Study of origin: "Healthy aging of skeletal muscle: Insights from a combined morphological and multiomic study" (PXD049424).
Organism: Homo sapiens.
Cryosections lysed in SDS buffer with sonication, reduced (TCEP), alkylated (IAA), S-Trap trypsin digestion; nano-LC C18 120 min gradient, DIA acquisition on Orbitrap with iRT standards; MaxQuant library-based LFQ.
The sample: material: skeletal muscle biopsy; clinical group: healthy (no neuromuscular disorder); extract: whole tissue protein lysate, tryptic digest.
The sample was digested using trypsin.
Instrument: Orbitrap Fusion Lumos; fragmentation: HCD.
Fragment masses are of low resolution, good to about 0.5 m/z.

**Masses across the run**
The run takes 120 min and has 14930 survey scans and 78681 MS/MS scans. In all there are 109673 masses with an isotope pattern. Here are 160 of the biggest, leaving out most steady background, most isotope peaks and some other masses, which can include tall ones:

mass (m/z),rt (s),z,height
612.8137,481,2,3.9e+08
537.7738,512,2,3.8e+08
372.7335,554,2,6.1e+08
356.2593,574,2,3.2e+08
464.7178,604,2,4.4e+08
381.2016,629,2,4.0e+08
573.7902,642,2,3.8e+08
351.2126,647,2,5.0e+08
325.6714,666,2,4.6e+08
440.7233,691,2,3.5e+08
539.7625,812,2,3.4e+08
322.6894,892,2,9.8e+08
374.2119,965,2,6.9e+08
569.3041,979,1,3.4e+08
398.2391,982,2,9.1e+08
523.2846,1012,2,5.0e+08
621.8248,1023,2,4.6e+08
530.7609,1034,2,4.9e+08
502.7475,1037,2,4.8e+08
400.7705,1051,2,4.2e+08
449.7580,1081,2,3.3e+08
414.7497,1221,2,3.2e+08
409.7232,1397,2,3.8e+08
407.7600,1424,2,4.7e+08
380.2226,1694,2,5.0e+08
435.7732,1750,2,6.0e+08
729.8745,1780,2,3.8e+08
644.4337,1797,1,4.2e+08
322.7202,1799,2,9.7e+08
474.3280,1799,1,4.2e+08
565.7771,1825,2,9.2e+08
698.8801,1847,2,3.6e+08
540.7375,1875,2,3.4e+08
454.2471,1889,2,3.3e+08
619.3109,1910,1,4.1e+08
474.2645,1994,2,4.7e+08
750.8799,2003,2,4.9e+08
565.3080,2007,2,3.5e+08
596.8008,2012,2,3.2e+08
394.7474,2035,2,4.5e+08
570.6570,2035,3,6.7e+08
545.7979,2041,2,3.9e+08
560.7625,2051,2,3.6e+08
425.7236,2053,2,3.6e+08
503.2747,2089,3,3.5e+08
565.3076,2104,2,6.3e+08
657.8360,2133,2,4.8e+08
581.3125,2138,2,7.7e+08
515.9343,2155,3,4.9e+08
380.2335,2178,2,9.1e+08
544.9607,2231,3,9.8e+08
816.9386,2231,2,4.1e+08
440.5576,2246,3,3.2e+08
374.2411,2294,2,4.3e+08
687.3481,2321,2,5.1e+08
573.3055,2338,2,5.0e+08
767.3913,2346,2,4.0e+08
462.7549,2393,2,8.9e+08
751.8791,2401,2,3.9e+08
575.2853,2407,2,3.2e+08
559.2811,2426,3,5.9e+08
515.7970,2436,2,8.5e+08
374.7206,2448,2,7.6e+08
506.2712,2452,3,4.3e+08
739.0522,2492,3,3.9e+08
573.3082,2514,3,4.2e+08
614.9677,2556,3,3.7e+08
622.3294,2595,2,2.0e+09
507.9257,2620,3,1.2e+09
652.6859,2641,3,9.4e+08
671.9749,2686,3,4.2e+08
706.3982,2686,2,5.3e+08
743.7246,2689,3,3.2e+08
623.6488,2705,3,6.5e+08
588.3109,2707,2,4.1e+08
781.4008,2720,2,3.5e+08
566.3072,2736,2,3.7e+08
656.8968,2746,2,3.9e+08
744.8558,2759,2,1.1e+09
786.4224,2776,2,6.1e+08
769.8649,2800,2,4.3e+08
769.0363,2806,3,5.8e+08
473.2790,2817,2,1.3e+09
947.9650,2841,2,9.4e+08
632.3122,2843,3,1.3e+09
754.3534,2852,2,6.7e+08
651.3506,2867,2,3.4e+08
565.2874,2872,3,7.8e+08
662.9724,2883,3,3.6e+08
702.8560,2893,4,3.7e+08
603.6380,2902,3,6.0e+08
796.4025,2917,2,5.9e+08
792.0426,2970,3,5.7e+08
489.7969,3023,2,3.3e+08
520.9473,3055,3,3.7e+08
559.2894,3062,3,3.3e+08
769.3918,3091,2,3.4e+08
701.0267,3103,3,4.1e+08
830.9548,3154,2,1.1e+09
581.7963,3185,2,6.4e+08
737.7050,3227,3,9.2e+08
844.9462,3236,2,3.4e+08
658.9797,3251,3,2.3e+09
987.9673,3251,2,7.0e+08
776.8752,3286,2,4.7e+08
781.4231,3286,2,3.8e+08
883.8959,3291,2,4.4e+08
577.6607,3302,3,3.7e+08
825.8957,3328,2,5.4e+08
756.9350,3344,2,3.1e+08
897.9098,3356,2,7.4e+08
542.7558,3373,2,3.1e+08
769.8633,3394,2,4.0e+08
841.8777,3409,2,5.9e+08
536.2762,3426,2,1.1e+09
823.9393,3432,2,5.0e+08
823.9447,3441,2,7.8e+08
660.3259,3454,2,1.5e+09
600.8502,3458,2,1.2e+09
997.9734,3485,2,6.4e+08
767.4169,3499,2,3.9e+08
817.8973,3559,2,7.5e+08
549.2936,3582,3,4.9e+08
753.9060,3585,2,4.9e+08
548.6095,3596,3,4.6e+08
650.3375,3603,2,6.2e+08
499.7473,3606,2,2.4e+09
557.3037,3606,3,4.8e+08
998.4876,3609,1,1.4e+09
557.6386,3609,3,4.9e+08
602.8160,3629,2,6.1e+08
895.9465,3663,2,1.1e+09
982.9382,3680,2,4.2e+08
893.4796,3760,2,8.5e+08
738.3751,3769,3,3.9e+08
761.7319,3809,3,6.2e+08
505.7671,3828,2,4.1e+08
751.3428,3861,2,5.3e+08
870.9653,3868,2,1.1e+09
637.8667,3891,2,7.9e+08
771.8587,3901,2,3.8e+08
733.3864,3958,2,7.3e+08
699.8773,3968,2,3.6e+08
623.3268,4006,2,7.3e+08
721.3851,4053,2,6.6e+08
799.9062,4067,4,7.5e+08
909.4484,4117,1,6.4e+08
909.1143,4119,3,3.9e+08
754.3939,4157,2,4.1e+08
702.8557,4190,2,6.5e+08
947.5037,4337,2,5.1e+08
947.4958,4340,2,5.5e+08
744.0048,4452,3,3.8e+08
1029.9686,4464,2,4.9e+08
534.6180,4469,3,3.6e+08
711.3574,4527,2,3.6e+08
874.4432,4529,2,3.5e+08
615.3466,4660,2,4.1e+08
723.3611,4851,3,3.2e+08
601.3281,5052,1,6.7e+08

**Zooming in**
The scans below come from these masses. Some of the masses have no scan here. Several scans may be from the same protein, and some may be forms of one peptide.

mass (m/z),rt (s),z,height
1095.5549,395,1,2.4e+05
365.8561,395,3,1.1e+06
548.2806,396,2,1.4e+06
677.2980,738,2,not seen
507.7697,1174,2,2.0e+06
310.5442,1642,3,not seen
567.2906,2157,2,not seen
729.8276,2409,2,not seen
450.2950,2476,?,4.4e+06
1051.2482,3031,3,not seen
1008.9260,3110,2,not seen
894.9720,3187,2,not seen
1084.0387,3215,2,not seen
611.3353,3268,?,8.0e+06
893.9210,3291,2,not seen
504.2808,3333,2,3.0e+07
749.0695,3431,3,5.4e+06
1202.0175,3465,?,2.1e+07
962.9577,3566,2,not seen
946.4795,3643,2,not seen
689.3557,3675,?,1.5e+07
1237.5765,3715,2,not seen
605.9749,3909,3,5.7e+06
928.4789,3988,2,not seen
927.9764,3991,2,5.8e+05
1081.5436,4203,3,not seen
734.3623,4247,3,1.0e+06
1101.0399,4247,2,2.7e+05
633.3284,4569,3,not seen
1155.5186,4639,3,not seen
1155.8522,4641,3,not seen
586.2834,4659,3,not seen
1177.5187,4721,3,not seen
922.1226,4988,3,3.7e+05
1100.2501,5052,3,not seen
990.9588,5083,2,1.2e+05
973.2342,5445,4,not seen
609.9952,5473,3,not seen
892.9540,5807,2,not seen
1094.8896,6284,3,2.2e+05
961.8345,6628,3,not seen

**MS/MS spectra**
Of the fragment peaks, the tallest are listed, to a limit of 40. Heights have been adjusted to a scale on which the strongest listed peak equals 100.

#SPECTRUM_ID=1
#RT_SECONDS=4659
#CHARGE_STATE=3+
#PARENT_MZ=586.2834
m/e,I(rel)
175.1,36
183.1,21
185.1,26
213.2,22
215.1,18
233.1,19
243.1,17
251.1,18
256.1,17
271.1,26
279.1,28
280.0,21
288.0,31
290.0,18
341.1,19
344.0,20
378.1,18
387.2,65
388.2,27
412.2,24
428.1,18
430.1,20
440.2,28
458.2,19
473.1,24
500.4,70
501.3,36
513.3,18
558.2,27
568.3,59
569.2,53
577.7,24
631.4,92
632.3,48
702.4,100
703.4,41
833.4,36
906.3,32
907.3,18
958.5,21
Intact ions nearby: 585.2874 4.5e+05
Assignment: YDVVC(+57.02)EGTMAMLVIR - confident, 99%
From: Obscurin (OBSCN, Q5VST9)
Labelled peaks:
175.1 → y1
288.0 → y2
387.2 → y3
500.4 → y4
631.4 → y5
702.4 → y6
833.4 → y7
279.1 → b2
378.1 → b3
412.2 → b7^2
271.1 → y2-17
906.3 → b8-18
251.1 → a2
632.3 → y5 iso1
703.4 → y6 iso1
907.3 → b8-18 iso1

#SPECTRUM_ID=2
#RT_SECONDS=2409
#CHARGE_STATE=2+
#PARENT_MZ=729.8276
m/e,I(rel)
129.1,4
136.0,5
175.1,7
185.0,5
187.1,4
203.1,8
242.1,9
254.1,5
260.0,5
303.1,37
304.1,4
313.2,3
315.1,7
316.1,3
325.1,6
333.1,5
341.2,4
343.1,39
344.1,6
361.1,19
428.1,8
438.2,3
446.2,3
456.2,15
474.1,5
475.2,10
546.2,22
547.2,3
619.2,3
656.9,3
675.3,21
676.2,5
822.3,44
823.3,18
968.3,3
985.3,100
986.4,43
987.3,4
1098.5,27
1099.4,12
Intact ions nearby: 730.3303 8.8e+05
Assignment: DSGTIYFEAGDQR - confident, 99%
From: Obscurin (OBSCN, Q5VST9)
Labelled peaks:
303.1 → y2
475.2 → y4
546.2 → y5
675.3 → y6
822.3 → y7
985.3 → y8
1098.5 → y9
203.1 → b2
260.0 → b3
361.1 → b4
474.1 → b5
968.3 → y8-17
185.0 → b2-18
242.1 → b3-18
343.1 → b4-18
456.2 → b5-18
619.2 → b6-18
333.1 → a4
446.2 → a5
136.0 → Imm-Y
547.2 → y5 iso1
676.2 → y6 iso1
823.3 → y7 iso1
986.4 → y8 iso1
1099.4 → y9 iso1

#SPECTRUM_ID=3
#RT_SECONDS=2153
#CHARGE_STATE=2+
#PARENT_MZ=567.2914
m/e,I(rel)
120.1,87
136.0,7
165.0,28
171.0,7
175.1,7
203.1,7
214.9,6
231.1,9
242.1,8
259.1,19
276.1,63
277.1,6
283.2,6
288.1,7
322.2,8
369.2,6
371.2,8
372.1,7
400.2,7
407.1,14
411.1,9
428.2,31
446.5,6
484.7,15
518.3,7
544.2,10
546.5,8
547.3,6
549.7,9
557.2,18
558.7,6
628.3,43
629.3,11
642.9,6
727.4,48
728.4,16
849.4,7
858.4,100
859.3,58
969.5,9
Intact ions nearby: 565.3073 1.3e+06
Assignment: FQMVAEGPVR - confident, 99%
From: Obscurin (OBSCN, Q5VST9)
Labelled peaks:
175.1 → y1
371.2 → y3
428.2 → y4
557.2 → y5
628.3 → y6
727.4 → y7
858.4 → y8
276.1 → b2
407.1 → b3
969.5 → y9-17
484.7 → y9-18^2
259.1 → b2-17
629.3 → y6 iso1
728.4 → y7 iso1
859.3 → y8 iso1

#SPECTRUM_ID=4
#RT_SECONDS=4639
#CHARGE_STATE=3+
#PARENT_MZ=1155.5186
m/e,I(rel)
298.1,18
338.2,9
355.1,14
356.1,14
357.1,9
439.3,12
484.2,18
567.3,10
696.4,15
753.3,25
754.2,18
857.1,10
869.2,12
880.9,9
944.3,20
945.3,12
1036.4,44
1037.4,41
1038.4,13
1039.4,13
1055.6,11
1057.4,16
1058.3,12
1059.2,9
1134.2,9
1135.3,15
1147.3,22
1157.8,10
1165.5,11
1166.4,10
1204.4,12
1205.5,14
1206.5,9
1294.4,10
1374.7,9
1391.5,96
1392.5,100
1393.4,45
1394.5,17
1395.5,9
Assignment: SPAEVSDEELFLSADEGPAEPEEPADWQTYR - probable, 90%
From: Obscurin (OBSCN, Q5VST9)
Labelled peaks:
338.2 → y2
439.3 → y3
567.3 → y4
753.3 → y5
1036.4 → y8
1165.5 → y9
1391.5 → y11
696.4 → y11^2
484.2 → b5
944.3 → b9
1057.4 → b10
1204.4 → y21^2 or b11
945.3 → b9 iso1
1058.3 → b10 iso1
1166.4 → y9 iso1
1392.5 → y11 iso1

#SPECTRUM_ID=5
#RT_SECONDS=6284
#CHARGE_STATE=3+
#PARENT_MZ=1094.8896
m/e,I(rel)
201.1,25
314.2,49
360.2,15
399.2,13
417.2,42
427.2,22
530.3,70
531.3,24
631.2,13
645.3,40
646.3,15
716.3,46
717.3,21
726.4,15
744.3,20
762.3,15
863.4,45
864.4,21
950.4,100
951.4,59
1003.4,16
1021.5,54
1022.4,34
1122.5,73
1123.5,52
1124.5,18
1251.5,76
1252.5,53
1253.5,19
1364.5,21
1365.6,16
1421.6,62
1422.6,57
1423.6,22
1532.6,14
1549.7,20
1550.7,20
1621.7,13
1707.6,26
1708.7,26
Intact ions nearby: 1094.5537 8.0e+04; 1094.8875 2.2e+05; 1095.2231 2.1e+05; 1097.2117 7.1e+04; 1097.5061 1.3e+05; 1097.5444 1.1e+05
Assignment: EALISTFLQ(+0.98)GTTQAISAQGLETASFADLGGQR - unlikely, 30% / EALISTFLQGTTQAISAQ(+0.98)GLETASFADLGGQR - unlikely, 25% / EALISTFLQGTTQAISAQGLETASFADLGGQR at M+1 - unlikely, 25% / EALISTFLQGTTQ(+0.98)AISAQGLETASFADLGGQR - unlikely, 15%
From: Obscurin (OBSCN, Q5VST9)
Labelled peaks under the best match:
360.2 → y3
417.2 → y4
530.3 → y5
645.3 → y6
716.3 → y7
863.4 → y8
950.4 → y9
1021.5 → y10
1122.5 → y11
1251.5 → y12
1364.5 → y13
1421.6 → y14
1549.7 → y15
1707.6 → y17
201.1 → b2
314.2 → b3
427.2 → b4
762.3 → b7
1003.4 → y10-18
744.3 → b7-18
399.2 → a4 or y4-18
1532.6 → y15-17 or y30-18^2
531.3 → y5 iso1
646.3 → y6 iso1
717.3 → y7 iso1
864.4 → y8 iso1
951.4 → y9 iso1
1022.4 → y10 iso1
1123.5 → y11 iso1
1252.5 → y12 iso1
1365.6 → y13 iso1
1422.6 → y14 iso1
1550.7 → y15 iso1
1708.7 → y17 iso1

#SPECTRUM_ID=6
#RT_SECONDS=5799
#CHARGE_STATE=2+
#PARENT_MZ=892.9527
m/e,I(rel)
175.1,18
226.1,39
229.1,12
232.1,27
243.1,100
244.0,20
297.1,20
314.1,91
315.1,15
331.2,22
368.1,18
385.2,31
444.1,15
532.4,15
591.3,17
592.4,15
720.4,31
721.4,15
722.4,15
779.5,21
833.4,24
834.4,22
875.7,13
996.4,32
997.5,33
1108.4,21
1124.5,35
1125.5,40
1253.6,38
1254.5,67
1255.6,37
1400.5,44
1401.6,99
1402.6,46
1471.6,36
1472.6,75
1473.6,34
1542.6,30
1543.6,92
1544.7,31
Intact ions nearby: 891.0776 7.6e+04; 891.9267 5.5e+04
Assignment: NQAAFEQYLEFLVGR - confident, 99%
From: Obscurin (OBSCN, Q5VST9)
Labelled peaks:
175.1 → y1
232.1 → y2
331.2 → y3
444.1 → y4
591.3 → y5
720.4 → y6
833.4 → y7
996.4 → y8
1124.5 → y9
1253.6 → y10
1400.5 → y11
1471.6 → y12
1542.6 → y13
243.1 → b2
314.1 → b3
385.2 → b4
532.4 → b5
226.1 → b2-17
297.1 → b3-17
368.1 → b4-17
721.4 → y6 iso1

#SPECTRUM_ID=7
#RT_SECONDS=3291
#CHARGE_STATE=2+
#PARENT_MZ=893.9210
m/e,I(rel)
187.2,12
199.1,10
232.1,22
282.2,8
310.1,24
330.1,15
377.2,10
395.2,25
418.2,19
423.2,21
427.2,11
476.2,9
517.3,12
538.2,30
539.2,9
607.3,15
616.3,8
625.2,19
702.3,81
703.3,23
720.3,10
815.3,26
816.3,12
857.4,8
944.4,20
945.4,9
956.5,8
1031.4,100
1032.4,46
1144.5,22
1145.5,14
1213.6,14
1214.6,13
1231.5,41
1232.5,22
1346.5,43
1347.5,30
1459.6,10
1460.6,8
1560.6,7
Assignment: EPTLDSISELPEEDGR - confident, 99%
From: Obscurin (OBSCN, Q5VST9)
Labelled peaks:
232.1 → y2
476.2 → y4
702.3 → y6
815.3 → y7
944.4 → y8
1031.4 → y9
1144.5 → y10
1231.5 → y11
616.3 → y11^2
1346.5 → y12
1459.6 → y13
1560.6 → y14
330.1 → y3-17
607.3 → y11-18^2
310.1 → b3-18
423.2 → b4-18
538.2 → b5-18
625.2 → b6-18
199.1 → a2
539.2 → b5-18 iso1
703.3 → y6 iso1
816.3 → y7 iso1
945.4 → y8 iso1
1032.4 → y9 iso1
1145.5 → y10 iso1
1232.5 → y11 iso1
1347.5 → y12 iso1
1460.6 → y13 iso1

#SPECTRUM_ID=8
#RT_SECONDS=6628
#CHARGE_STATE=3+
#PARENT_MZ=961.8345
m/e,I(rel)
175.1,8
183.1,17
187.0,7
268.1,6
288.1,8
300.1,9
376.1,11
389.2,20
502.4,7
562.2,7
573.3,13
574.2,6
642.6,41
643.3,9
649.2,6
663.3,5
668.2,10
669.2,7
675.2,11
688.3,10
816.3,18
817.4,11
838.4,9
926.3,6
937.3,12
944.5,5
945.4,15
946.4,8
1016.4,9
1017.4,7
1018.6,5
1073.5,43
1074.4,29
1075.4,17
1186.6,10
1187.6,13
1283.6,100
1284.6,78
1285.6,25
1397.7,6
Assignment: GEIFDIYVVTADYLPLGAEQDAITLR at M+1 - probable, 90%
From: Obscurin (OBSCN, Q5VST9)
Labelled peaks:
175.1 → y1
288.1 → y2
389.2 → y3
502.4 → y4
573.3 → y5
688.3 → y6
816.3 → y7
945.4 → y8
1016.4 → y9
1073.5 → y10
1186.6 → y11
1283.6 → y12
642.6 → y12^2
187.0 → b2
300.1 → b3
562.2 → b5
675.2 → b6
838.4 → b7
937.3 → b8
574.2 → y5 iso1
817.4 → y7 iso1
946.4 → y8 iso1
1017.4 → y9 iso1
1074.4 → y10 iso1
1284.6 → y12 iso1

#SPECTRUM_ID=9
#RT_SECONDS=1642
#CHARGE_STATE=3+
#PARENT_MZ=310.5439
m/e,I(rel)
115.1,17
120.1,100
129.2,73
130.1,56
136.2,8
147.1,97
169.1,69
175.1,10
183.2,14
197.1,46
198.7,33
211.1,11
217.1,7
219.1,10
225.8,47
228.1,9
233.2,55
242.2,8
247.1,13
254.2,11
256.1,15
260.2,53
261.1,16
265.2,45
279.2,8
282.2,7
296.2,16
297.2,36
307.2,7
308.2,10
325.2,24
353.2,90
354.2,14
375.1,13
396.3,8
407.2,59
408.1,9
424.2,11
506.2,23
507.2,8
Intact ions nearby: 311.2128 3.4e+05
Assignment: VKPVVFLK - confident, 99%
From: Obscurin (OBSCN, Q5VST9)
Labelled peaks:
147.1 → y1
260.2 → y2
407.2 → y3
506.2 → y4
228.1 → b2
325.2 → b3
424.2 → b4
242.2 → y2-18
211.1 → b2-17
307.2 → b3-18
308.2 → b3-17
297.2 → a3
120.1 → Imm-F
408.1 → y3 iso1
507.2 → y4 iso1

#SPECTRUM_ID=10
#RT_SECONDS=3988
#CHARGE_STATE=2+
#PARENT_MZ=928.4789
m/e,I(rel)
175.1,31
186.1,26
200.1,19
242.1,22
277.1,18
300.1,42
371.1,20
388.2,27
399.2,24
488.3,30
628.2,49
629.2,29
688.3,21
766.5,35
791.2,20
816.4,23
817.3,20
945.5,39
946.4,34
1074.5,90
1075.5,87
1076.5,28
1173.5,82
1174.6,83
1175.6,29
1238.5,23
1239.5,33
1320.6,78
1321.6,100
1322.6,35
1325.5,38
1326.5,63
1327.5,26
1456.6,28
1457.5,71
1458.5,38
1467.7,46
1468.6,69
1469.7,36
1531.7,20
Assignment: TSAQFFVEEQSITIVR at M+1 - possible, 50% / TSAQFFVEEQ(+0.98)SITIVR - unlikely, 30% / another sequence or form - unlikely, 20%
From: Obscurin (OBSCN, Q5VST9), if the peptide is right
Labelled peaks under the best match:
175.1 → y1
488.3 → y4
688.3 → y6
816.4 → y7
945.5 → y8
1074.5 → y9
1173.5 → y10
1320.6 → y11
1467.7 → y12
388.2 → b4
1468.6 → b13
242.1 → b3-18
371.1 → b4-17
1469.7 → b13 iso1

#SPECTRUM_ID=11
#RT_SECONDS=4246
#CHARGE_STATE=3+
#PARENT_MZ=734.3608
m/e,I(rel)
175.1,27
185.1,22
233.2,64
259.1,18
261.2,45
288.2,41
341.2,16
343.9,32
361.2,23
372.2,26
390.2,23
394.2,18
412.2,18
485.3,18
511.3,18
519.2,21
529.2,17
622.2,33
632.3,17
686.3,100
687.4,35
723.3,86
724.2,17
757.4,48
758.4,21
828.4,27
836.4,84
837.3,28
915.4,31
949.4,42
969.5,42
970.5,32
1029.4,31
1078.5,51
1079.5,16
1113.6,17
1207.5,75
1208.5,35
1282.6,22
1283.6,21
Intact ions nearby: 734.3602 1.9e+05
Assignment: EGATAVLQC(+57.02)ELNSAAPVEWR - probable, 90%
From: Obscurin (OBSCN, Q5VST9)
Labelled peaks:
175.1 → y1
361.2 → y2
686.3 → y5
343.9 → y5^2
757.4 → y6
828.4 → y7
915.4 → y8
1029.4 → y9
529.2 → b6
723.3 → b14^2
341.2 → b4-18
412.2 → b5-18
511.3 → b6-18

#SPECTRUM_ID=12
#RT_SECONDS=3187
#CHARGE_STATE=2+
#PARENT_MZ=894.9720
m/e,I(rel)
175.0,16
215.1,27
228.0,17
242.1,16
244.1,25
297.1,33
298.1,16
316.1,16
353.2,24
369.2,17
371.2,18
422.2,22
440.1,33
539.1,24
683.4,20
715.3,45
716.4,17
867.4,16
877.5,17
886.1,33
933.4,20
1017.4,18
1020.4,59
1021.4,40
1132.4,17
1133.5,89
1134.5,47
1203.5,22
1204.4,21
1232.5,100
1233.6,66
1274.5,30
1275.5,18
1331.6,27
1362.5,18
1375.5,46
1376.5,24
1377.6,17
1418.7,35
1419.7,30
Assignment: ELQSVVLSCDFRPAPK - confident, 99%
From: Obscurin (OBSCN, Q5VST9)
Labelled peaks:
244.1 → y2
715.3 → y6
933.4 → y8
1020.4 → y9
1133.5 → y10
1232.5 → y11
1331.6 → y12
1418.7 → y13
371.2 → b3
297.1 → y3-18
353.2 → b3-18
440.1 → b4-18
539.1 → b5-18
1203.5 → b11-18
215.1 → a2
886.1 → parent-18^2
716.4 → y6 iso1
1021.4 → y9 iso1
1134.5 → y10 iso1
1233.6 → y11 iso1
1419.7 → y13 iso1

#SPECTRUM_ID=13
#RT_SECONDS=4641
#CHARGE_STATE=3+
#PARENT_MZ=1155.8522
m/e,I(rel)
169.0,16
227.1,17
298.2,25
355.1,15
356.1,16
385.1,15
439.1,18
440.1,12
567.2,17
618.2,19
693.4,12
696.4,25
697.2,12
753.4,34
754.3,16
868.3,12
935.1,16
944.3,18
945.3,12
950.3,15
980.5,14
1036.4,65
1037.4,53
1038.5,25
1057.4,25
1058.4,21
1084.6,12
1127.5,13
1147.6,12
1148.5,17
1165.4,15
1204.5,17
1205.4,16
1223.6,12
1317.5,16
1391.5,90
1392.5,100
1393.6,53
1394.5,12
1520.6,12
Assignment: SPAEVSDEELFLSADEGPAEPEEPADWQTYR at M+1 - probable, 90%
From: Obscurin (OBSCN, Q5VST9)
Labelled peaks:
439.1 → y3
567.2 → y4
753.4 → y5
868.3 → y6
1036.4 → y8
1165.4 → y9
1391.5 → y11
696.4 → y11^2
1520.6 → y12
385.1 → b4
944.3 → b9
1057.4 → b10
1317.5 → b12
1204.5 → b11 or y21^2
754.3 → y5 iso1
945.3 → b9 iso1
1058.4 → b10 iso1

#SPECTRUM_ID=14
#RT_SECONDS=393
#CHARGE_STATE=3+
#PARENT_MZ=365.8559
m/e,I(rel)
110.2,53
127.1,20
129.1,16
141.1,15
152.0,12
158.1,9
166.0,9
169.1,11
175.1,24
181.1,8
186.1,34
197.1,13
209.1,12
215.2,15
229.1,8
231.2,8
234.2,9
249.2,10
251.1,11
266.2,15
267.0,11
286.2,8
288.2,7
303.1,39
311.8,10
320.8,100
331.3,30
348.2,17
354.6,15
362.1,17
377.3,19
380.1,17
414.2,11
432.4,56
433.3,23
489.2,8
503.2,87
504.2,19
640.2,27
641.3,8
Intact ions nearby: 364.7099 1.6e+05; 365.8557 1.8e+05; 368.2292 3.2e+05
Assignment: NVEIHAEGAR - confident, 99%
From: Obscurin (OBSCN, Q5VST9)
Labelled peaks:
175.1 → y1
303.1 → y3
152.0 → y3^2
432.4 → y4
503.2 → y5
640.2 → y6
320.8 → y6^2
377.3 → y7^2
158.1 → y1-17
229.1 → y2-17
414.2 → y4-18
288.2 → b5-18^2
186.1 → a2
110.2 → Imm-H
433.3 → y4 iso1
504.2 → y5 iso1
641.3 → y6 iso1

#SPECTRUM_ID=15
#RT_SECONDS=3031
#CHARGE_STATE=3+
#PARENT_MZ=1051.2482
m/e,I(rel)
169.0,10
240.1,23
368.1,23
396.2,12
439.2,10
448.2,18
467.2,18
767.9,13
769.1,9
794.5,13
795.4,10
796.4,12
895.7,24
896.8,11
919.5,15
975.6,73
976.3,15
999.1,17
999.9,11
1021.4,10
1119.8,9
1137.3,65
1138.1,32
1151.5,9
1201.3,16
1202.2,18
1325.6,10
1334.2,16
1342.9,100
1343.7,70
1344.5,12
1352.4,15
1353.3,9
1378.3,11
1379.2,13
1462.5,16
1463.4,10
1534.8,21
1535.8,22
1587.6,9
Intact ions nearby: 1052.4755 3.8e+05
Assignment: VGAPAAPSVKPQQQQEPLAAVRPPLGDLSTK at M+1 - probable, 90%
From: Obscurin (OBSCN, Q5VST9)
Labelled peaks:
448.2 → y4
1534.8 → y15
767.9 → y15^2
1137.3 → y21^2
1201.3 → y22^2
1342.9 → y25^2
1378.3 → y26^2
919.5 → y26^3
1462.5 → y28^2
999.1 → y29^3
396.2 → b5
467.2 → b6
975.6 → b11
1352.4 → b27^2
368.1 → a5
439.2 → a6
1334.2 → y25-17^2 or y25-18^2
1535.8 → y15 iso1

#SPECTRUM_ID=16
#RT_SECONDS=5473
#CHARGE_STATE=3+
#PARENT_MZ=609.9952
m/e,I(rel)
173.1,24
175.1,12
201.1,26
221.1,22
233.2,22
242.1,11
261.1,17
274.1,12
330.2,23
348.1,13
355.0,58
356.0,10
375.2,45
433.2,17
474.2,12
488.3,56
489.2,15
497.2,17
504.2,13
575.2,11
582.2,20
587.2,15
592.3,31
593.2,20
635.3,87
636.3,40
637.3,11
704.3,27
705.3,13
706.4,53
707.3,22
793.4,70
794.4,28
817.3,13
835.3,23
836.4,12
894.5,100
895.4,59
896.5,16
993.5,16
Assignment: VTFLAGDMVTSAFLTVR - confident, 99%
From: Obscurin (OBSCN, Q5VST9)
Labelled peaks:
175.1 → y1
274.1 → y2
375.2 → y3
488.3 → y4
635.3 → y5
706.4 → y6
793.4 → y7
894.5 → y8
993.5 → y9
497.2 → y9^2
201.1 → b2
348.1 → b3
704.3 → b7
835.3 → b8
330.2 → b3-18
817.3 → b8-18
173.1 → a2
489.2 → y4 iso1
636.3 → y5 iso1
705.3 → b7 iso1
707.3 → y6 iso1
794.4 → y7 iso1
836.4 → b8 iso1
895.4 → y8 iso1

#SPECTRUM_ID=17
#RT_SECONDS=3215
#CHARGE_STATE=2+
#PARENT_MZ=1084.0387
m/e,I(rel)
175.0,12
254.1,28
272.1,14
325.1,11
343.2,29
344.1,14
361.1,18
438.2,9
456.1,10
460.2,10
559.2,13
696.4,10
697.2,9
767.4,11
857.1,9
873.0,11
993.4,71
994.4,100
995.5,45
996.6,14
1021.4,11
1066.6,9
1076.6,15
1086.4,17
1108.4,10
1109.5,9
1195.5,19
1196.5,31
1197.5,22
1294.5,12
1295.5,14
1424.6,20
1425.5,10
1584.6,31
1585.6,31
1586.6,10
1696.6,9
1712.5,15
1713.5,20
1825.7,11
Assignment: GTLALQC(+57.02)EVSDPEAHVVWR - confident, 99%
From: Obscurin (OBSCN, Q5VST9)
Labelled peaks:
175.0 → y1
361.1 → y2
460.2 → y3
559.2 → y4
696.4 → y5
767.4 → y6
993.4 → y8
1108.4 → y9
1195.5 → y10
1294.5 → y11
272.1 → b3
343.2 → b4
456.1 → b5
254.1 → b3-18
325.1 → b4-18
438.2 → b5-18

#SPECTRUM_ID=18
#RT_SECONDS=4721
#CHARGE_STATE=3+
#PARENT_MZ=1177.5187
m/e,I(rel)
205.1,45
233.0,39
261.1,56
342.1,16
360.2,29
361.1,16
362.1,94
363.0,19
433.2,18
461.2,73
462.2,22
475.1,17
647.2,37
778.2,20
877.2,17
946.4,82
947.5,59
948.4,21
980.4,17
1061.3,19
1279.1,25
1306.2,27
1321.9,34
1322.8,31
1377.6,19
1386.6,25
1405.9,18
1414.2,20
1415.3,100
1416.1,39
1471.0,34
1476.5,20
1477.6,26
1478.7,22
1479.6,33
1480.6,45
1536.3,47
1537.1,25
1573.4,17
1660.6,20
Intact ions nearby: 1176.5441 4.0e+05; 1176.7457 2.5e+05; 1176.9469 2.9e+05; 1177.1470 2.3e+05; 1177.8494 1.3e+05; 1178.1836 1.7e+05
Assignment: TMEVLEGESC(+57.02)SFEC(+57.02)VLSHESASDPAMWTVGGK - probable, 90%
From: Obscurin (OBSCN, Q5VST9)
Labelled peaks:
261.1 → y3
360.2 → y4
647.2 → y6
778.2 → y7
946.4 → y9
1061.3 → y10
1321.9 → y24^2
1386.6 → y25^2
1479.6 → y27^2
233.0 → b2
362.1 → b3
342.1 → y4-18
205.1 → a2
433.2 → a4
461.2 → b4 or y5
363.0 → b3 iso1
947.5 → y9 iso1

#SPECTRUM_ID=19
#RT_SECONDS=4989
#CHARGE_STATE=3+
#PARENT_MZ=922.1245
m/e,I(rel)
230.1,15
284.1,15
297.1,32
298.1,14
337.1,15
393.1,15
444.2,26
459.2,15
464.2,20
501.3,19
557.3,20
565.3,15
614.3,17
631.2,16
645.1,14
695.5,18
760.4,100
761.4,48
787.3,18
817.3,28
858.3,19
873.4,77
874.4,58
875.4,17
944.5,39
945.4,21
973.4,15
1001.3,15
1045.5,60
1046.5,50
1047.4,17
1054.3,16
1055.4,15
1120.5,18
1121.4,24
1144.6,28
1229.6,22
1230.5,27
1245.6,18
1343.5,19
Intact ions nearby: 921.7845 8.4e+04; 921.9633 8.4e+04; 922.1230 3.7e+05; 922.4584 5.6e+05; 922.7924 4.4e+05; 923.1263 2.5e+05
Assignment: YSC(+57.02)SFGDQTTSATLTVTALPAQFIGK - probable, 90%
From: Obscurin (OBSCN, Q5VST9)
Labelled peaks:
464.2 → y4
297.1 → y5^2
760.4 → y7
873.4 → y8
944.5 → y9
1045.5 → y10
1144.6 → y11
1245.6 → y12
645.1 → b5
817.3 → b7
393.1 → b3-18
761.4 → y7 iso1
945.4 → y9 iso1
1046.5 → y10 iso1

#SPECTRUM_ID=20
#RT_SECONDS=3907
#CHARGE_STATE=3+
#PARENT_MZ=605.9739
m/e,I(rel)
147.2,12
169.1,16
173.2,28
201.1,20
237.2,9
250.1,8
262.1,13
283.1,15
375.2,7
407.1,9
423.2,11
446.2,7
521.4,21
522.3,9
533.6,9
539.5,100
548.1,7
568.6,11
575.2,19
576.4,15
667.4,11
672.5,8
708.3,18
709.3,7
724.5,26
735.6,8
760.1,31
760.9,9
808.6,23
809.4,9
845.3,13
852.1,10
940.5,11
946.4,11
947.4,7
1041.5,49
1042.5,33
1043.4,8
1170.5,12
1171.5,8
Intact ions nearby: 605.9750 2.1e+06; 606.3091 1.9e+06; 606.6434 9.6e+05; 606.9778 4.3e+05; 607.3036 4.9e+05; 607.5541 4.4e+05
Assignment: ISPANYEPVHWFLDK - confident, 99%
From: Obscurin (OBSCN, Q5VST9)
Labelled peaks:
147.2 → y1
262.1 → y2
375.2 → y3
522.3 → y4
708.3 → y5
845.3 → y6
423.2 → y6^2
1041.5 → y8
521.4 → y8^2
1170.5 → y9
667.4 → y10^2
724.5 → y11^2
760.1 → y12^2
808.6 → y13^2
539.5 → y13^3
852.1 → y14^2
568.6 → y14^3
201.1 → b2
173.2 → a2
709.3 → y5 iso1
1042.5 → y8 iso1
1171.5 → y9 iso1

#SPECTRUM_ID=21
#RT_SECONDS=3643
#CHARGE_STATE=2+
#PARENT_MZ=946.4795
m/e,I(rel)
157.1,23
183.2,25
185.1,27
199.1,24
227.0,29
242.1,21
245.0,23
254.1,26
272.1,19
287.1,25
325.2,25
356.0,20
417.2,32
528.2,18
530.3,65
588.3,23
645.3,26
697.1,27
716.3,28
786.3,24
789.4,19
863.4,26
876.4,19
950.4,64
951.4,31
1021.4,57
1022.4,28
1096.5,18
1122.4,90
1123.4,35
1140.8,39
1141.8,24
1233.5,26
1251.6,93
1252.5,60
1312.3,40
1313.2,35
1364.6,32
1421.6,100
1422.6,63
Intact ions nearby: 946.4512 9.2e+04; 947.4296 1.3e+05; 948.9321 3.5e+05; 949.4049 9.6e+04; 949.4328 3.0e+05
Assignment: AISAQGLETASFADLGGQR - confident, 99%
From: Obscurin (OBSCN, Q5VST9)
Labelled peaks:
417.2 → y4
530.3 → y5
645.3 → y6
716.3 → y7
863.4 → y8
950.4 → y9
1021.4 → y10
1122.4 → y11
1251.6 → y12
1364.6 → y13
1421.6 → y14
185.1 → b2
272.1 → b3
528.2 → b6
1233.5 → y12-18
254.1 → b3-18
325.2 → b4-18
157.1 → a2 or y1-18
951.4 → y9 iso1
1022.4 → y10 iso1
1123.4 → y11 iso1
1252.5 → y12 iso1
1422.6 → y14 iso1

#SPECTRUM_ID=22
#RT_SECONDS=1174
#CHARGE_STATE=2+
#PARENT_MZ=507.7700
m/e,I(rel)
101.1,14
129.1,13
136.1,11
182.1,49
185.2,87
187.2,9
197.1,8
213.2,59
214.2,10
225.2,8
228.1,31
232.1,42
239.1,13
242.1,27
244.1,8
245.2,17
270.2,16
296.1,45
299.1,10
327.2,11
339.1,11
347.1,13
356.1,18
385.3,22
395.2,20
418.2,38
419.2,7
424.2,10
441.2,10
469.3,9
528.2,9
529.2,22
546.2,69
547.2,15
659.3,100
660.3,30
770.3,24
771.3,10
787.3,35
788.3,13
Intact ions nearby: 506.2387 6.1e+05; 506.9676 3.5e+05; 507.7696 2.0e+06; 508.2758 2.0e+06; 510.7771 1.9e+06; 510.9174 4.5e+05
Assignment: GGLQLQAN(+0.98)GR - confident, 99%
From: Obscurin (OBSCN, Q5VST9)
Labelled peaks:
232.1 → y2
347.1 → y3
418.2 → y4
546.2 → y5
659.3 → y6
787.3 → y7
228.1 → b3
356.1 → b4
469.3 → b5
528.2 → y5-18
529.2 → y5-17
770.3 → y7-17
339.1 → b4-17
419.2 → y4 iso1
547.2 → y5 iso1
660.3 → y6 iso1
771.3 → y7-17 iso1
788.3 → y7 iso1

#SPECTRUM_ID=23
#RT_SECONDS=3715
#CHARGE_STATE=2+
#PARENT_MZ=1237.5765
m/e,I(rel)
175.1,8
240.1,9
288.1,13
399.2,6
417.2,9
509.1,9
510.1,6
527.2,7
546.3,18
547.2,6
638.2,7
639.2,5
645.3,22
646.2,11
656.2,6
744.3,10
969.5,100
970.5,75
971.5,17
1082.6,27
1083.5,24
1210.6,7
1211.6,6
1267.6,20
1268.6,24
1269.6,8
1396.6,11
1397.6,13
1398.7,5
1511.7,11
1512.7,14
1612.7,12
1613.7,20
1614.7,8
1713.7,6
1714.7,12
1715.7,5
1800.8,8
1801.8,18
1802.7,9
Assignment: EQEGTESTTDEGQLPQVVEELR - confident, 99%
From: Obscurin (OBSCN, Q5VST9)
Labelled peaks:
175.1 → y1
288.1 → y2
417.2 → y3
546.3 → y4
645.3 → y5
744.3 → y6
969.5 → y8
1082.6 → y9
1210.6 → y10
1267.6 → y11
1396.6 → y12
1511.7 → y13
1612.7 → y14
1800.8 → y16
399.2 → y3-18
240.1 → b2-18
527.2 → b5-18
656.2 → b6-18
1801.8 → a17
547.2 → y4 iso1
970.5 → y8 iso1
1211.6 → y10 iso1

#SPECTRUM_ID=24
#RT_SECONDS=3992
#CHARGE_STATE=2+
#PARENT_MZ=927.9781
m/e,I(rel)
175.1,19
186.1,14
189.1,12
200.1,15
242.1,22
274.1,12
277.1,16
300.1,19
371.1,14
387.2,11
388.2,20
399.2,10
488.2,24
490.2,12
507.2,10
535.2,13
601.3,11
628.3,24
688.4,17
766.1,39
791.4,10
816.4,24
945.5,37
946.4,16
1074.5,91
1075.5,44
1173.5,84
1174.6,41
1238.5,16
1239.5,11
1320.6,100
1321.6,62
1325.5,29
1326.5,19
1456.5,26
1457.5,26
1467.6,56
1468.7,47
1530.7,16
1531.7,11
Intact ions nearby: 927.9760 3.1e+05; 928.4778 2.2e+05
Assignment: TSAQFFVEEQSITIVR - probable, 90%
From: Obscurin (OBSCN, Q5VST9)
Labelled peaks:
175.1 → y1
274.1 → y2
387.2 → y3
488.2 → y4
601.3 → y5
688.4 → y6
816.4 → y7
945.5 → y8
1074.5 → y9
1173.5 → y10
1320.6 → y11
1467.6 → y12
189.1 → b2
388.2 → b4
535.2 → b5
242.1 → b3-18
371.1 → b4-17
507.2 → a5
946.4 → y8 iso1
1075.5 → y9 iso1
1174.6 → y10 iso1
1321.6 → y11 iso1

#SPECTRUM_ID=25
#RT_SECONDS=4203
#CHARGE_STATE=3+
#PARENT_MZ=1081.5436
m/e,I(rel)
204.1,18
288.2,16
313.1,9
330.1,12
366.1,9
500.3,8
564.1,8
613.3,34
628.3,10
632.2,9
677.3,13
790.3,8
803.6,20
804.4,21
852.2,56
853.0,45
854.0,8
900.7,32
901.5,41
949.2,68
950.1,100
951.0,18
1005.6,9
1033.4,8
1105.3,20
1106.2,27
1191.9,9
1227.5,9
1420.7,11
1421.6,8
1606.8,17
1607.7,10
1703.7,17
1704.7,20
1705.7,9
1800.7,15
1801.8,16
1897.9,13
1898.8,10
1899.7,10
Assignment: YAEEALLAGDPSQPPPPPLQ(+0.98)HYLEQPVER - likely, 70% / YAEEALLAGDPSQPPPPPLQHYLEQ(+0.98)PVER - unlikely, 5% / another sequence or form - unlikely, 25%
From: Obscurin (OBSCN, Q5VST9), if the peptide is right
Labelled peaks under the best match:
500.3 → y4
628.3 → y5
1606.8 → y13
1703.7 → y14
852.2 → y14^2
1800.7 → y15
900.7 → y15^2
1897.9 → y16
949.2 → y16^2
1191.9 → y21^2
1227.5 → y22^2
564.1 → b5
677.3 → b6
790.3 → b7
1420.7 → b26^2
1105.3 → b21^2 or y19^2
1607.7 → y13 iso1
1704.7 → y14 iso1
1801.8 → y15 iso1
1898.8 → y16 iso1

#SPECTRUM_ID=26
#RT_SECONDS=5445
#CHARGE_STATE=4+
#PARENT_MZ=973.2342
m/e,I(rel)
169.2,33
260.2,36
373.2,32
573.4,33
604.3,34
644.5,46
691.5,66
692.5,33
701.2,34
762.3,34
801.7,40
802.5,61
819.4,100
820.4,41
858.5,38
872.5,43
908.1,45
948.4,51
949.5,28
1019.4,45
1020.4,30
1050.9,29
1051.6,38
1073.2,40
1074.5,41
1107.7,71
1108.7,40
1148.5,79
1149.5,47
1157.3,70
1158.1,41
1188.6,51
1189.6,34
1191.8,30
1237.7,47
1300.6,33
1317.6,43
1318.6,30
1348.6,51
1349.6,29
Assignment: FAISQ(+0.98)SGASHSLTISDLVLEDAGQITVEAEGASSSAALR - unlikely, 30% / FAISQSGASHSLTISDLVLEDAGQITVEAEGASSSAALR at M+1 - unlikely, 25% / FAISQSGASHSLTISDLVLEDAGQ(+0.98)ITVEAEGASSSAALR - unlikely, 15% / another sequence or form - unlikely, 30%
From: Obscurin (OBSCN, Q5VST9), if the peptide is right
Labelled peaks under the best match:
604.3 → y6
691.5 → y7
762.3 → y8
819.4 → y9
948.4 → y10
1019.4 → y11
1148.5 → y12
1348.6 → y14
1074.5 → b11
802.5 → b16^2
692.5 → y7 iso1
820.4 → y9 iso1
949.5 → y10 iso1
1020.4 → y11 iso1
1149.5 → y12 iso1
1349.6 → y14 iso1

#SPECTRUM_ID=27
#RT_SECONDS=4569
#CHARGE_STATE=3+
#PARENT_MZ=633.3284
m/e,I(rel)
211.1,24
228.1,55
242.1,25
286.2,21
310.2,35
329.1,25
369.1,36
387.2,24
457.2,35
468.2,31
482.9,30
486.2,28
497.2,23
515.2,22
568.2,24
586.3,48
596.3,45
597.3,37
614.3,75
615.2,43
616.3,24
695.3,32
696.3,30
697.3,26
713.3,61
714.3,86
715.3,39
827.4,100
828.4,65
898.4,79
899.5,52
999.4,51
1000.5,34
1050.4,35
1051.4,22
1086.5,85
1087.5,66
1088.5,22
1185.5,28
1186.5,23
Assignment: VQAESVVVSTAIQEFYK - probable, 90%
From: Obscurin (OBSCN, Q5VST9)
Labelled peaks:
310.2 → y2
457.2 → y3
586.3 → y4
714.3 → y5
827.4 → y6
898.4 → y7
999.4 → y8
1086.5 → y9
1185.5 → y10
228.1 → b2
515.2 → b5
614.3 → b6
713.3 → b7
568.2 → y4-18
211.1 → b2-17
497.2 → b5-18
596.3 → b6-18
695.3 → b7-18
715.3 → y5 iso1
828.4 → y6 iso1
1087.5 → y9 iso1
1186.5 → y10 iso1

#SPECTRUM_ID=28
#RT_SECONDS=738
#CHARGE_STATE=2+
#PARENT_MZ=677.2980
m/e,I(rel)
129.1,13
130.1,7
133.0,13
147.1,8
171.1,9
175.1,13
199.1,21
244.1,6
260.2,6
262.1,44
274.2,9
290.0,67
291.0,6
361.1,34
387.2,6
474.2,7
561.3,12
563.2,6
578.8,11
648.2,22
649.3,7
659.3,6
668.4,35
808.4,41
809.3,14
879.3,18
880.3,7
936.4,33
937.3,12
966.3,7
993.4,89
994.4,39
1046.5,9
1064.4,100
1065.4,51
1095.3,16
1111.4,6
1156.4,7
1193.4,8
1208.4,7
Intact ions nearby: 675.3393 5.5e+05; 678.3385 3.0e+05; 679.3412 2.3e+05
Assignment: C(+57.02)EAGGAC(+57.02)SSSIVR - confident, 99%
From: Obscurin (OBSCN, Q5VST9)
Labelled peaks:
175.1 → y1
274.2 → y2
387.2 → y3
474.2 → y4
561.3 → y5
648.2 → y6
808.4 → y7
879.3 → y8
936.4 → y9
993.4 → y10
1064.4 → y11
1193.4 → y12
290.0 → b2
361.1 → b3
1046.5 → y11-18
133.0 → a1
262.1 → a2
668.4 → parent-18^2
649.3 → y6 iso1
809.3 → y7 iso1
937.3 → y9 iso1
994.4 → y10 iso1
1065.4 → y11 iso1

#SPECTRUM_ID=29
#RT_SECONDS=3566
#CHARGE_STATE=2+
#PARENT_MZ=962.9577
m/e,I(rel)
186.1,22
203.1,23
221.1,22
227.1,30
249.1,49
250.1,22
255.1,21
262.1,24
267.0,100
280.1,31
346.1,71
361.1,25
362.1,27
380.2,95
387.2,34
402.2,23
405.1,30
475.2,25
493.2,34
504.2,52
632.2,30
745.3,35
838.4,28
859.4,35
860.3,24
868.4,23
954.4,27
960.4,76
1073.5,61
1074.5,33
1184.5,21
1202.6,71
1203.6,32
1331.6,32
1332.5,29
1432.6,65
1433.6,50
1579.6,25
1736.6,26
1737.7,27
Assignment: ANC(+57.02)FTEELTNLQVEEK - probable, 90%
From: Obscurin (OBSCN, Q5VST9)
Labelled peaks:
405.1 → y3
504.2 → y4
632.2 → y5
745.3 → y6
859.4 → y7
960.4 → y8
1073.5 → y9
1202.6 → y10
1331.6 → y11
1432.6 → y12
1579.6 → y13
186.1 → b2
346.1 → b3
493.2 → b4
387.2 → y3-18
1184.5 → y10-18
475.2 → b4-18
860.3 → y7 iso1
1074.5 → y9 iso1
1203.6 → y10 iso1
1332.5 → y11 iso1
1433.6 → y12 iso1

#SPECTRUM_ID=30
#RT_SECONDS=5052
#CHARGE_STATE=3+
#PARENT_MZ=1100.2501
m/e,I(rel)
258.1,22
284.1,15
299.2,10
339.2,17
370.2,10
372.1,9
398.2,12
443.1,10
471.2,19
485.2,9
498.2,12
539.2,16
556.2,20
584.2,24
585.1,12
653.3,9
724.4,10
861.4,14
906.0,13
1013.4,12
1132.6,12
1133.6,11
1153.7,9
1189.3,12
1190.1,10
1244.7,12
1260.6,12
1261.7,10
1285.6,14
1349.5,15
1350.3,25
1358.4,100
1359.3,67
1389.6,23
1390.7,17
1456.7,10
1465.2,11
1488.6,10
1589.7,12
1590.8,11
Assignment: WALGGVPLQANEMNDITVEQGTLHLLTLHK - confident, 99%
From: Obscurin (OBSCN, Q5VST9)
Labelled peaks:
284.1 → y2
498.2 → y4
724.4 → y6
861.4 → y7
1132.6 → y10
1260.6 → y11
1389.6 → y12
1488.6 → y13
1589.7 → y14
1153.7 → y20^2
1189.3 → y21^2
1358.4 → y24^2
1465.2 → y27^2
258.1 → b2
485.2 → b5
584.2 → b6
556.2 → a6
653.3 → a7
906.0 → b17^2 or y24^3
585.1 → b6 iso1
1261.7 → y11 iso1
1390.7 → y12 iso1
1590.8 → y14 iso1

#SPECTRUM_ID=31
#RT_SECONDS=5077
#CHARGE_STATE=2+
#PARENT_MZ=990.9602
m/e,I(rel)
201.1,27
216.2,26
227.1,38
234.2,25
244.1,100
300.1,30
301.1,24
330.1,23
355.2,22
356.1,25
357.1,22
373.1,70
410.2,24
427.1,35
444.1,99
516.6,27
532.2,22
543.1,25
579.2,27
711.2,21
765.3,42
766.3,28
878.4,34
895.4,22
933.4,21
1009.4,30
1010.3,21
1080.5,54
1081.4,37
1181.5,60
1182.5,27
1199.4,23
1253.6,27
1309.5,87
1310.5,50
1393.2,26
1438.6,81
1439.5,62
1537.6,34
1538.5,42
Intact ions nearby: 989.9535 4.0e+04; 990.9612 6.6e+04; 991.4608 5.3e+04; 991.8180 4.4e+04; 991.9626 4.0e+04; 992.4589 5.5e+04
Assignment: NEEAVEGATAMLWCELSK - confident, 99%
From: Obscurin (OBSCN, Q5VST9)
Labelled peaks:
234.2 → y2
579.2 → y5
765.3 → y6
878.4 → y7
1009.4 → y8
1080.5 → y9
1181.5 → y10
1309.5 → y12
1438.6 → y13
1537.6 → y14
244.1 → b2
373.1 → b3
444.1 → b4
543.1 → b5
330.1 → y3-17
227.1 → b2-17
356.1 → b3-17
427.1 → b4-17
711.2 → b7-18
1199.4 → b12-17
216.2 → a2 or y2-18
1010.3 → y8 iso1
1081.4 → y9 iso1
1182.5 → y10 iso1
1310.5 → y12 iso1
1439.5 → y13 iso1

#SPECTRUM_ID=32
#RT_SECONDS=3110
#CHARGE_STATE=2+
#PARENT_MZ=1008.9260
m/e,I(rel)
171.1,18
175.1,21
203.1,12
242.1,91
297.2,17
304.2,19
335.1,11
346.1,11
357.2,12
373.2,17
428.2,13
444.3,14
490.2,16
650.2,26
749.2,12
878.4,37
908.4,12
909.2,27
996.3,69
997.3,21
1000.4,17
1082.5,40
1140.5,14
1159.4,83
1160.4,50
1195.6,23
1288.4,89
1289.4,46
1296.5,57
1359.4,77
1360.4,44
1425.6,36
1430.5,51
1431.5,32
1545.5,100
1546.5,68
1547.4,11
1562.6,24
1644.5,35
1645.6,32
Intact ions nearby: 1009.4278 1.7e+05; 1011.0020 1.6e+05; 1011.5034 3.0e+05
Assignment: GLAMVDAAEYSC(+57.02)VC(+57.02)GEER - confident, 99%
From: Obscurin (OBSCN, Q5VST9)
Labelled peaks:
175.1 → y1
304.2 → y2
490.2 → y4
650.2 → y5
749.2 → y6
909.2 → y7
996.3 → y8
1159.4 → y9
1288.4 → y10
1359.4 → y11
1430.5 → y12
1545.5 → y13
1644.5 → y14
171.1 → b2
242.1 → b3
373.2 → b4
444.3 → a5
997.3 → y8 iso1
1160.4 → y9 iso1
1289.4 → y10 iso1
1360.4 → y11 iso1
1431.5 → y12 iso1
1546.5 → y13 iso1
1645.6 → y14 iso1

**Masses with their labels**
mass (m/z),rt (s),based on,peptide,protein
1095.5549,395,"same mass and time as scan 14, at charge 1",NVEIHAEGAR,OBSCN
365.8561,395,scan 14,NVEIHAEGAR,OBSCN
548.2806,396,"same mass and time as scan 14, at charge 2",NVEIHAEGAR,OBSCN
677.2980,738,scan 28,C(+57.02)EAGGAC(+57.02)SSSIVR,OBSCN
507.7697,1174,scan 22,GGLQLQAN(+0.98)GR,OBSCN
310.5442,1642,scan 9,VKPVVFLK,OBSCN
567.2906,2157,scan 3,FQMVAEGPVR,OBSCN
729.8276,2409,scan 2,DSGTIYFEAGDQR,OBSCN
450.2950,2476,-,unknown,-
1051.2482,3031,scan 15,VGAPAAPSVKPQQQQEPLAAVRPPLGDLSTK at M+1,OBSCN
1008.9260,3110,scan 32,GLAMVDAAEYSC(+57.02)VC(+57.02)GEER,OBSCN
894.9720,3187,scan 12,ELQSVVLSCDFRPAPK,OBSCN
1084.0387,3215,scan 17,GTLALQC(+57.02)EVSDPEAHVVWR,OBSCN
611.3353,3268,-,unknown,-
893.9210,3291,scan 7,EPTLDSISELPEEDGR,OBSCN
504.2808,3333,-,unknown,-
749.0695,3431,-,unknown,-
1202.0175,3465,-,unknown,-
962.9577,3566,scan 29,ANC(+57.02)FTEELTNLQVEEK,OBSCN
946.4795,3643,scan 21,AISAQGLETASFADLGGQR,OBSCN
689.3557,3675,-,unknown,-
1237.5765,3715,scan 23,EQEGTESTTDEGQLPQVVEELR,OBSCN
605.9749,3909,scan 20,ISPANYEPVHWFLDK,OBSCN
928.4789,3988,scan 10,TSAQFFVEEQSITIVR at M+1 (uncertain),"OBSCN, if the peptide is right"
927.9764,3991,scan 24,TSAQFFVEEQSITIVR,OBSCN
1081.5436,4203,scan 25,YAEEALLAGDPSQPPPPPLQ(+0.98)HYLEQPVER (uncertain),"OBSCN, if the peptide is right"
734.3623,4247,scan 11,EGATAVLQC(+57.02)ELNSAAPVEWR,OBSCN
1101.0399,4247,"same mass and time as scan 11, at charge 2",EGATAVLQC(+57.02)ELNSAAPVEWR,OBSCN
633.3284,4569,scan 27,VQAESVVVSTAIQEFYK,OBSCN
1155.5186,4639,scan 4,SPAEVSDEELFLSADEGPAEPEEPADWQTYR,OBSCN
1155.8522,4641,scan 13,SPAEVSDEELFLSADEGPAEPEEPADWQTYR at M+1,OBSCN
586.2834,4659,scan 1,YDVVC(+57.02)EGTMAMLVIR,OBSCN
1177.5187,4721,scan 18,TMEVLEGESC(+57.02)SFEC(+57.02)VLSHESASDPAMWTVGGK,OBSCN
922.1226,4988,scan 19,YSC(+57.02)SFGDQTTSATLTVTALPAQFIGK,OBSCN
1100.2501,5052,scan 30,WALGGVPLQANEMNDITVEQGTLHLLTLHK,OBSCN
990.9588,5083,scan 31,NEEAVEGATAMLWCELSK,OBSCN
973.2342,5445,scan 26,FAISQ(+0.98)SGASHSLTISDLVLEDAGQITVEAEGASSSAALR (only a guess),"OBSCN, if the peptide is right"
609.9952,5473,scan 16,VTFLAGDMVTSAFLTVR,OBSCN
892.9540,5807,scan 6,NQAAFEQYLEFLVGR,OBSCN
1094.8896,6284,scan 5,EALISTFLQ(+0.98)GTTQAISAQGLETASFADLGGQR (modification uncertain),OBSCN
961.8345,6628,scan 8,GEIFDIYVVTADYLPLGAEQDAITLR at M+1,OBSCN

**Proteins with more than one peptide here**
- Scans 1, 2, 3, 4, 5, 6, 7, 8, 9, 11, 12, 13, 14, 15, 16, 17, 18, 19, 20, 21, 22, 23, 24, 27, 28, 29, 30, 31 and 32: 28 peptides of Obscurin (OBSCN, Q5VST9). These scans cover residues 1854-1863, 2032-2041, 2368-2383, 2482-2497, 2644-2651, 2662-2680, 2744-2775, 2872-2886, 2915-2930, 3028-3042, 3072-3084, 3167-3179, 3254-3279, 3333-3350, 3458-3475, 3551-3570, 3925-3934, 4283-4312, 4412-4428, 4752-4767, 4835-4865, 5022-5052, 5246-5267, 5480-5511, 5599-5624 and 5774-5805 of its 7968 residues. Scans 10, 25 and 26 may belong here too.